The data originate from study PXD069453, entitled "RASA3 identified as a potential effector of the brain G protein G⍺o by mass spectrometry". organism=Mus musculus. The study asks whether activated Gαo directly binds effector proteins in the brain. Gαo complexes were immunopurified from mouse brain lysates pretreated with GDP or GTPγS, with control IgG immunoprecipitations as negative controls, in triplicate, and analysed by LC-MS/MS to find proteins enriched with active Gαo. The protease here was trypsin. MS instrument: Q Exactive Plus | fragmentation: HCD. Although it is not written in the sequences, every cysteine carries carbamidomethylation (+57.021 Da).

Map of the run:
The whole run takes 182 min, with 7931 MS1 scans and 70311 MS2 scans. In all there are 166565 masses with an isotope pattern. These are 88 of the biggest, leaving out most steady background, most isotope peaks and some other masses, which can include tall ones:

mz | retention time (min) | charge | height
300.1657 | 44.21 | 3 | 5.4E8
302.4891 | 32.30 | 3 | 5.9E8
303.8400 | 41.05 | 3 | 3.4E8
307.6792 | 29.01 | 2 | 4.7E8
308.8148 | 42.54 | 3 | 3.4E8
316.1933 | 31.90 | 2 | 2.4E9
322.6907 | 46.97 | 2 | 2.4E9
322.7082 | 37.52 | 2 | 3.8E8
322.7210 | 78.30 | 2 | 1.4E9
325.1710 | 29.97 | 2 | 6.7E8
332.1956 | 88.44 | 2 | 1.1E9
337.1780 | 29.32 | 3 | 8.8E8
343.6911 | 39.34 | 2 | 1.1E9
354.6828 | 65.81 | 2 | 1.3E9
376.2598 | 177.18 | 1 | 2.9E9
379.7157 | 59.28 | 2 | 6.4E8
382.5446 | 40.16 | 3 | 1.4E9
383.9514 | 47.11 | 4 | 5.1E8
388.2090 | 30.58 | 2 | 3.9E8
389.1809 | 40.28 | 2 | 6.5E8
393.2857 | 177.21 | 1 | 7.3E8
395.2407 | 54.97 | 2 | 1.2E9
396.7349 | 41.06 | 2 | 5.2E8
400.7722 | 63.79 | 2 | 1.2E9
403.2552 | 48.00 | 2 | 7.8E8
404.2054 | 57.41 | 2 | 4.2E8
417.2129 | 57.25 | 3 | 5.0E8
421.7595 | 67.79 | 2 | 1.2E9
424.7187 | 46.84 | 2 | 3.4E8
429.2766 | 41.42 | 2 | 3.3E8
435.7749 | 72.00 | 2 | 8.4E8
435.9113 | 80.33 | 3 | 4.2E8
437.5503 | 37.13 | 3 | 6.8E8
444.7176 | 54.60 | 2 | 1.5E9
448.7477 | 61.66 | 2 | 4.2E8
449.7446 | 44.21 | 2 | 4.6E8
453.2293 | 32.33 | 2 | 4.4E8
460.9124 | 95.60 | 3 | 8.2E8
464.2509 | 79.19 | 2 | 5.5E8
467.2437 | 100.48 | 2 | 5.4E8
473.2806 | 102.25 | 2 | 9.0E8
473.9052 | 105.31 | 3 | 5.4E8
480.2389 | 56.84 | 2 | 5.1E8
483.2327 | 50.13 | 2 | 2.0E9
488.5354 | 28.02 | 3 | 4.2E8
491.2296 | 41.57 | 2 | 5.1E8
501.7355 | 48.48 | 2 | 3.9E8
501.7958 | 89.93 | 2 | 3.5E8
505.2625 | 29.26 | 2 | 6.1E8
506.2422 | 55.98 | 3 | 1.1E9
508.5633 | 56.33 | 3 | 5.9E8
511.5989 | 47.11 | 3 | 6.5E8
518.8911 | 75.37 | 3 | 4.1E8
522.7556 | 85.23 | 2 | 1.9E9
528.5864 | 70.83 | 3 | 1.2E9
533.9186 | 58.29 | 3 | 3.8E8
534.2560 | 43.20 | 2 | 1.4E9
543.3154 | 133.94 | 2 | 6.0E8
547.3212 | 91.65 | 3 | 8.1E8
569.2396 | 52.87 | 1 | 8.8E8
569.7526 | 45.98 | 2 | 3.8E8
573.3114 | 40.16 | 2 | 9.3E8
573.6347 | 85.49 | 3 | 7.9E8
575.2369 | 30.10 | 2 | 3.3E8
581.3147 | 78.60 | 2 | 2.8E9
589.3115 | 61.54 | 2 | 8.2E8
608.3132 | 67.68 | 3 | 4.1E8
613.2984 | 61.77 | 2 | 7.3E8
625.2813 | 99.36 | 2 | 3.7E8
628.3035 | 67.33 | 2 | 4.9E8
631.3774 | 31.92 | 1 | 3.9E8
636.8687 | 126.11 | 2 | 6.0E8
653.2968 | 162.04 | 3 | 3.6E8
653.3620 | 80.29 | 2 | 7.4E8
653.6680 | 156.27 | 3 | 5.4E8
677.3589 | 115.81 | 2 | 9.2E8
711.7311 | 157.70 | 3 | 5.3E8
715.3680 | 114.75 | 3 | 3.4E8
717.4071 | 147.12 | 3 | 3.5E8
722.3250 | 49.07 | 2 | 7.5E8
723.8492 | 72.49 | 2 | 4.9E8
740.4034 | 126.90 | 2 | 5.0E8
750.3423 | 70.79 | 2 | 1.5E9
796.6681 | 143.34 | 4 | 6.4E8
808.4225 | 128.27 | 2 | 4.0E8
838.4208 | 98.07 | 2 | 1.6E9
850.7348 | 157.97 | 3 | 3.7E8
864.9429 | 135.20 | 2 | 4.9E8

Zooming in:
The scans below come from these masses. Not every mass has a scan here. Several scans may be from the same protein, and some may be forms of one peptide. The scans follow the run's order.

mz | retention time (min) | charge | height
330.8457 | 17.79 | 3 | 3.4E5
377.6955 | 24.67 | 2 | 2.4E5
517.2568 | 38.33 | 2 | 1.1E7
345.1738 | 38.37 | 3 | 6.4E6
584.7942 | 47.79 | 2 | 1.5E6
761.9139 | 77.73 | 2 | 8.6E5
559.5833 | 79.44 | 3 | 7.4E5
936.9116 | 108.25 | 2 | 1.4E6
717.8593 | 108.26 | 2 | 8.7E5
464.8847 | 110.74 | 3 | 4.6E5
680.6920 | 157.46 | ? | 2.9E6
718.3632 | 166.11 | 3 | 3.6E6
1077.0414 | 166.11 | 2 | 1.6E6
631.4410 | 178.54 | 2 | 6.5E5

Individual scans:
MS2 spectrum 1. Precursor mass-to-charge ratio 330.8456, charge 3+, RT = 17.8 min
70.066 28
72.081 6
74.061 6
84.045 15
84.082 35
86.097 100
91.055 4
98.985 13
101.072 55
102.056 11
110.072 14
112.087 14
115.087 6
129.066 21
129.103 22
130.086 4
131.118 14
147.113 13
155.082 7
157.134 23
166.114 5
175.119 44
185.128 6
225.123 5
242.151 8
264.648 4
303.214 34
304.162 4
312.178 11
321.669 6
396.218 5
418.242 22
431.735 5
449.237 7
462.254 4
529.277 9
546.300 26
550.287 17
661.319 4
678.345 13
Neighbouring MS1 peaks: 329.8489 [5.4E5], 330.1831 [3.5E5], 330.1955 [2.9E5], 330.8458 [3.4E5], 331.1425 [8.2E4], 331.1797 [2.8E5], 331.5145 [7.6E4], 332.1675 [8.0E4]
Candidate sequences:
* GAALQTHHR, probability 99%
Source protein: Cyclin-dependent kinase-like 5 (Cdkl5, Q3UTQ8)
Marked peaks:
| m/z | ion |
|---|---|
| 86.097 | imm(L/I) |
| 101.072 | a2 |
| 175.119 | y1 |
| 157.134 | internal AL-CO |
| 129.066 | b2 |
| 550.287 | y4 |
| 84.045 | imm(Q-NH3) |
| 110.072 | imm(H) |
| 112.087 | imm(R-NH3) |
| 678.345 | y5 |
| 312.178 | y2 |
| 242.151 | internal LQ |
| 449.237 | y3 |
| 74.061 | imm(T) |
| 185.128 | internal AL |
| 225.123 | y3++ |
| 431.735 | y7++ |
| 396.218 | y6++ |
| 661.319 | y5-NH3 |

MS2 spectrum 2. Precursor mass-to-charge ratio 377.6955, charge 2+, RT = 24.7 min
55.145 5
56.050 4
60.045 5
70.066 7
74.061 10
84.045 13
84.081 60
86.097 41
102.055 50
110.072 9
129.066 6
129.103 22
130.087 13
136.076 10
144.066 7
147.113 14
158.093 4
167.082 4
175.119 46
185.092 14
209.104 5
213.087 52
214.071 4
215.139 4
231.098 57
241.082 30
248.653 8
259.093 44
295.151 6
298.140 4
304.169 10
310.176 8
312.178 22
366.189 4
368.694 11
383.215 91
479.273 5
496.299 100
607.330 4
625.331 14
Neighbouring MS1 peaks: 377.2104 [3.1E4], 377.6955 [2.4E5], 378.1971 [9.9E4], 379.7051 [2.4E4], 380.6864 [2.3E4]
Candidate sequences: no reliable match

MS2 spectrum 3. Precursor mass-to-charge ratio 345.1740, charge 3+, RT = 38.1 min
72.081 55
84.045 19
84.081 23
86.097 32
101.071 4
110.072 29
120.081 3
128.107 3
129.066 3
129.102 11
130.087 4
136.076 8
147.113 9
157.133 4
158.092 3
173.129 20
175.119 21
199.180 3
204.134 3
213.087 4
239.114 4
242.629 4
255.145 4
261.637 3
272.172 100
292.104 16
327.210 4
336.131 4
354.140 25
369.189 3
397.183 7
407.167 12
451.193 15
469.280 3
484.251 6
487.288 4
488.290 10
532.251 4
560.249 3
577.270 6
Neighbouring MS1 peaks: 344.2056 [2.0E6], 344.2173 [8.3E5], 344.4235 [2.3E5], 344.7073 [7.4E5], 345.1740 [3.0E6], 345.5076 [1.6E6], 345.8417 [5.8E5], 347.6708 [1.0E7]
Candidate sequences:
* HTDPVPDPR, probability 99%
Source protein: Sarcoplasmic/endoplasmic reticulum calcium ATPase 2 (Atp2a2, O55143) (or a close relative)
Marked peaks:
| m/z | ion |
|---|---|
| 272.172 | y2 |
| 72.081 | imm(V) |
| 110.072 | imm(H) |
| 354.140 | b3 |
| 175.119 | y1 |
| 451.193 | b4 |
| 484.251 | y4 |
| 242.629 | y4++ |
| 213.087 | internal DP |
| 239.114 | b2 |
| 255.145 | y2-NH3 |
| 532.251 | b5-H2O |
| 336.131 | b3-H2O |
| 369.189 | y3-H2O |
| 158.092 | y1-NH3 |

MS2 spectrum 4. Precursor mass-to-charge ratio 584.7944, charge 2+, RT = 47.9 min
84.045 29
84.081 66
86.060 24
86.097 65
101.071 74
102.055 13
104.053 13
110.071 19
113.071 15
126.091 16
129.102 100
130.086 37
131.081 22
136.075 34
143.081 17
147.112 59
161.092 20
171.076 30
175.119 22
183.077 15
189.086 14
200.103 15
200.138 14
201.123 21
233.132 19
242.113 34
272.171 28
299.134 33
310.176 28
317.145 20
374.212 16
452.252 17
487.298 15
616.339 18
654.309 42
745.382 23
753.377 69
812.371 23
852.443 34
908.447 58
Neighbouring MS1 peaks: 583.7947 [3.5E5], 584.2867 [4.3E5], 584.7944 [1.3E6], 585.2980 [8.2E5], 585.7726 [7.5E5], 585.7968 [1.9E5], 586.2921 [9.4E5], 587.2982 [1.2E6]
Candidate sequences:
* STQVVSDAAYK, probability 99%
Source protein: LIM zinc-binding domain-containing Nebulette (Nebl, Q9DC07)
Marked peaks:
| m/z | ion |
|---|---|
| 129.102 | y1-H2O |
| 101.071 | imm(Q) |
| 753.377 | y7 |
| 84.081 | imm(K-NH3) |
| 147.112 | y1 |
| 654.309 | y6 |
| 130.086 | y1-NH3 |
| 852.443 | y8 |
| 136.075 | imm(Y) |
| 299.134 | b3-H2O |
| 171.076 | b2-H2O |
| 84.045 | imm(Q-NH3) |
| 310.176 | y2 |
| 317.145 | b3 |
| 161.092 | a2 |
| 452.252 | y4 |
| 189.086 | b2 |

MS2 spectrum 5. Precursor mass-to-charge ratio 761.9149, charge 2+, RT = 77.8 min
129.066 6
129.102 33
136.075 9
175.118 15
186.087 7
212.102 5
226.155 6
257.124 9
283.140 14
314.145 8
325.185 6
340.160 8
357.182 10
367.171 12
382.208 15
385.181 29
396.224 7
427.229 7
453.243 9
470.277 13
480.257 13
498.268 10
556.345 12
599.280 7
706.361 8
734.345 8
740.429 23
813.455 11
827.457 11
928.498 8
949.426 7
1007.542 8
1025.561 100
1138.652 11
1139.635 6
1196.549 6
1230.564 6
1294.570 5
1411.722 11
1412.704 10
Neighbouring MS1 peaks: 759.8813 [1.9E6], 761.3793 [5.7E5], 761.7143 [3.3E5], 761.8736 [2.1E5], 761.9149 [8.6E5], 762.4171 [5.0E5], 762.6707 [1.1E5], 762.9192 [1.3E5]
Candidate sequences:
* GAAGGALPTSPSPALGAK, probability 99%
Source protein: Inactive phospholipase C-like protein 2 (Plcl2, Q8K394)
Marked peaks:
| m/z | ion |
|---|---|
| 1025.561 | y11 |
| 129.102 | y1-H2O |
| 385.181 | b6 |
| 740.429 | y8 |
| 480.257 | b7-H2O |
| 556.345 | y6 |
| 367.171 | b6-H2O |
| 827.457 | y9 |
| 1138.652 | y12 |
| 498.268 | b7 |
| 257.124 | b4 |
| 314.145 | b5 |
| 928.498 | y10 |
| 1007.542 | y11-H2O |
| 186.087 | internal AGG |
| 129.066 | b2 |

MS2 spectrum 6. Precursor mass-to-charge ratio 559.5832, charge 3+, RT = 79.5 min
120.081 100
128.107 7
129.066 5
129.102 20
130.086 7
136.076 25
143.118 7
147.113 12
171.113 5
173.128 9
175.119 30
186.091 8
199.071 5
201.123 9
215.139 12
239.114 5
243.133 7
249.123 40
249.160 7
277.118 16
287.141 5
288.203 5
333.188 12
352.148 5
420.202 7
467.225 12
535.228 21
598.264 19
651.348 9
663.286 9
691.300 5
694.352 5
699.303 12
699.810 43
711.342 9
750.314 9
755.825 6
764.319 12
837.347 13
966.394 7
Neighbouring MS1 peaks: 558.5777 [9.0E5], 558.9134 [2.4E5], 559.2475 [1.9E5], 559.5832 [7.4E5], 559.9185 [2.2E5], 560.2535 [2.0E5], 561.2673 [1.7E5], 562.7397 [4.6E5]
Candidate sequences:
* HTLDMLESSQDNMR, probability 99%
Source protein: Inactive phospholipase C-like protein 2 (Plcl2, Q8K394)
Marked peaks:
| m/z | ion |
|---|---|
| 175.119 | y1 |
| 535.228 | y4 |
| 598.264 | b5 |
| 837.347 | y7 |
| 467.225 | b4 |
| 711.342 | b6 |
| 663.286 | y5 |
| 750.314 | y6 |
| 420.202 | y3 |
| 966.394 | y8 |
| 239.114 | b2 |

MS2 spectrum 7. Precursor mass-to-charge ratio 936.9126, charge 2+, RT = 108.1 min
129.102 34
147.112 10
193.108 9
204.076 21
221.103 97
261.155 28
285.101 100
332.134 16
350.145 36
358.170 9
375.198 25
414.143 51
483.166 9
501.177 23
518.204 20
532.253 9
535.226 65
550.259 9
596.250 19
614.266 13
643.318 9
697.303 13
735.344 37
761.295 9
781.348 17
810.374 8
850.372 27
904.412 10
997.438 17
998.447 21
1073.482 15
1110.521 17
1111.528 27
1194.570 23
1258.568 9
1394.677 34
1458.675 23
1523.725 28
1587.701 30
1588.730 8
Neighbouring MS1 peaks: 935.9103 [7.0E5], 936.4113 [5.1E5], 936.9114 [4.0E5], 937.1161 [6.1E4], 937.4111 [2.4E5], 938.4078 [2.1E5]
Candidate sequences:
* M(+15.99)HESMKLFDSICNNK with an M+3 precursor, probability 90%
Source protein: Guanine nucleotide-binding protein G(i) subunit alpha-1 (Gnai1, B2RSH2) (or a close relative)
Marked peaks:
| m/z | ion |
|---|---|
| 285.101 | b2 |
| 221.103 | b2-CH4SO |
| 535.226 | y4 |
| 414.143 | b3 |
| 735.344 | y6 |
| 350.145 | b3-CH4SO |
| 129.102 | y1-H2O |
| 261.155 | y2 |
| 850.372 | y7 |
| 1111.528 | y9 M+1 |
| 375.198 | y3 |
| 501.177 | b4 |
| 998.447 | y8 M+1 |
| 518.204 | y4-NH3 |
| 1110.521 | y9 |
| 997.438 | y8 |
| 147.112 | y1 |
| 483.166 | b4-H2O |
| 358.170 | y3-NH3 |

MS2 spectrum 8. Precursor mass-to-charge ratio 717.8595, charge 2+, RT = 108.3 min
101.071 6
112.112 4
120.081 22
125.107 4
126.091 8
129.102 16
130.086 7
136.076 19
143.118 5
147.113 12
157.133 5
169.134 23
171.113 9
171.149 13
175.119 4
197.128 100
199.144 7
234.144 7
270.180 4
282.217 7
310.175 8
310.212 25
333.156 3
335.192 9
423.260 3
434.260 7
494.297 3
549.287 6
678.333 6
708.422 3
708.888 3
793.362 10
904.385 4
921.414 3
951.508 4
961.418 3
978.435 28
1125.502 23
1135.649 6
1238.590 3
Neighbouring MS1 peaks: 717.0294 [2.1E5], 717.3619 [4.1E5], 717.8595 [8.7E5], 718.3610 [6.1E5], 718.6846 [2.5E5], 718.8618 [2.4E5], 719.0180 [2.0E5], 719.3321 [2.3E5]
Candidate sequences:
* (+26.02)-IGIFGQDEDVTSK, probability 85%
* none of these, probability 15%
Source protein: Sarcoplasmic/endoplasmic reticulum calcium ATPase 2 (Atp2a2, O55143)
Marked peaks:
| m/z | ion |
|---|---|
| 197.128 | b2 |
| 978.435 | y9 |
| 310.212 | b3 |
| 1125.502 | y10 |
| 169.134 | a2 |
| 120.081 | imm(F) |
| 129.102 | y1-H2O |
| 147.113 | y1 |
| 793.362 | y7 |
| 335.192 | y3 |
| 171.113 | internal GI |
| 282.217 | a3 |
| 434.260 | y4 |
| 130.086 | y1-NH3 |
| 234.144 | y2 |
| 678.333 | y6 |
| 549.287 | y5 |
| 101.071 | imm(Q) |
| 143.118 | internal GI-CO |
| 904.385 | y8-NH3 |
| 112.112 | a1 |
| 1238.590 | y11 |
| 921.414 | y8 |
| 333.156 | internal FGQ |
| 961.418 | y9-NH3 |

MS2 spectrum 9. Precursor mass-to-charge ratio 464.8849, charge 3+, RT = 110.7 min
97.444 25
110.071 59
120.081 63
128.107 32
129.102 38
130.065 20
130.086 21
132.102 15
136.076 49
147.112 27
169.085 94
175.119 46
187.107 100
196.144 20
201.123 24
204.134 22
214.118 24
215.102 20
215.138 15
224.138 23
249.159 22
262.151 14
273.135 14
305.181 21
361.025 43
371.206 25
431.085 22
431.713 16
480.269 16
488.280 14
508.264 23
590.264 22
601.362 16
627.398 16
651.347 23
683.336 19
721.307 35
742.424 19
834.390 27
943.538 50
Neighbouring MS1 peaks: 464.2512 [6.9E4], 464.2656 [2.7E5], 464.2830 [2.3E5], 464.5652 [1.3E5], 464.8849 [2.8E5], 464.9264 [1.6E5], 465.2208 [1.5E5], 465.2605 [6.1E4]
Candidate sequences:
* DVVNMLMYHDR, probability 99%
Source protein: Glycogen phosphorylase, brain form (Pygb, Q8CI94)
Marked peaks:
| m/z | ion |
|---|---|
| 187.107 | a2 |
| 110.071 | imm(H) |
| 136.076 | imm(Y) |
| 175.119 | y1 |
| 721.307 | y5 |
| 834.390 | y6 |
| 590.264 | y4 |
| 215.102 | b2 |

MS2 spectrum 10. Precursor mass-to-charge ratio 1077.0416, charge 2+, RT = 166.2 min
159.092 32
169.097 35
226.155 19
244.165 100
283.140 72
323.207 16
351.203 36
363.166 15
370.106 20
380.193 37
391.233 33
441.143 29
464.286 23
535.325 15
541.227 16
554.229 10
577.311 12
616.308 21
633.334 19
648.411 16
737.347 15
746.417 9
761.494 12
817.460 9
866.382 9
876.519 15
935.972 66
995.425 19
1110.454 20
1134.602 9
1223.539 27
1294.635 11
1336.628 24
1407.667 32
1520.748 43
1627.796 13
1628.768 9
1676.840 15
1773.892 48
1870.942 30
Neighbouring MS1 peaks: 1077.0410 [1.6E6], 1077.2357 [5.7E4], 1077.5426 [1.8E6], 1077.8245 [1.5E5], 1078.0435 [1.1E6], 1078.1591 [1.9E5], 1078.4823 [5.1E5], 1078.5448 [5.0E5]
Candidate sequences:
* PANPPGVLALLDEECWFPK, probability 90%
Marked peaks:
| m/z | ion |
|---|---|
| 244.165 | y2 |
| 283.140 | b3 |
| 935.972 | y16++ |
| 1773.892 | y15 |
| 1520.748 | y12 |
| 380.193 | b4 |
| 351.203 | internal PPGV |
| 169.097 | b2 |
| 391.233 | y3 |
| 1407.667 | y11 |
| 159.092 | imm(W) |
| 1870.942 | y16 |
| 1223.539 | y9 |
| 1336.628 | y10 |
| 464.286 | internal PPGVL |
| 616.308 | b7-NH3 |
| 1110.454 | y8 |
| 226.155 | y2-H2O |
| 633.334 | b7 |
| 995.425 | y7 |
| 363.166 | b4-NH3 |
| 737.347 | y5 |
| 535.325 | internal PPGVLA |
| 1676.840 | y14 |
| 577.311 | y4 |
| 746.417 | b8 |
| 817.460 | b9 |
| 866.382 | y6 |

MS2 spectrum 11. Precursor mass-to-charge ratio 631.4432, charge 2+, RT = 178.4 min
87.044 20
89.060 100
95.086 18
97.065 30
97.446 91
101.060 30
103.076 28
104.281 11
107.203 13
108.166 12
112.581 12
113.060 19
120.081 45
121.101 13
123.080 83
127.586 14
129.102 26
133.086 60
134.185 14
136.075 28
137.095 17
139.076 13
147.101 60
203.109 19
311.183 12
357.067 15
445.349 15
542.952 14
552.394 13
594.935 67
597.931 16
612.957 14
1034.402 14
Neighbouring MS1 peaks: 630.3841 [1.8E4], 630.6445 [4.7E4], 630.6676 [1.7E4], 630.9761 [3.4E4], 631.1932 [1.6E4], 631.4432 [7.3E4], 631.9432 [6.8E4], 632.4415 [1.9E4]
Candidate sequences: not identified

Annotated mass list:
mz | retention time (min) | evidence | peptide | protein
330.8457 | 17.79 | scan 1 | GAALQTHHR | Cdkl5
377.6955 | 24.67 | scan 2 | unknown | -
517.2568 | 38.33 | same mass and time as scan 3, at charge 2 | HTDPVPDPR | Atp2a2 (or a close relative)
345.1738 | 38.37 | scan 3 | HTDPVPDPR | Atp2a2 (or a close relative)
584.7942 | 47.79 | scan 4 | STQVVSDAAYK | Nebl
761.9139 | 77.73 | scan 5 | GAAGGALPTSPSPALGAK | Plcl2
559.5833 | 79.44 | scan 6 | HTLDMLESSQDNMR | Plcl2
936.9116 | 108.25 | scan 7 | M(+15.99)HESMKLFDSICNNK with an M+3 precursor | Gnai1 (or a close relative)
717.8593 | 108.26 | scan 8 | (+26.02)-IGIFGQDEDVTSK | Atp2a2
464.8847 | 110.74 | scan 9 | DVVNMLMYHDR | Pygb
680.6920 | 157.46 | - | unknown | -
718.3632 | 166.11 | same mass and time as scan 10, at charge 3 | PANPPGVLALLDEECWFPK | -
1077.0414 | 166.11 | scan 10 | PANPPGVLALLDEECWFPK | -
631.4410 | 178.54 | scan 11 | unknown | -

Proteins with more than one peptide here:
- Scans 3 and 8: 2 peptides of Sarcoplasmic/endoplasmic reticulum calcium ATPase 2 (Atp2a2, O55143). These scans cover residues 190-198 and 638-650 of its 1044 residues. 1 of the peptides could also come from a close relative.
- Scans 5 and 6: 2 peptides of Inactive phospholipase C-like protein 2 (Plcl2, Q8K394). These scans cover residues 7-24 and 256-269 of its 1128 residues.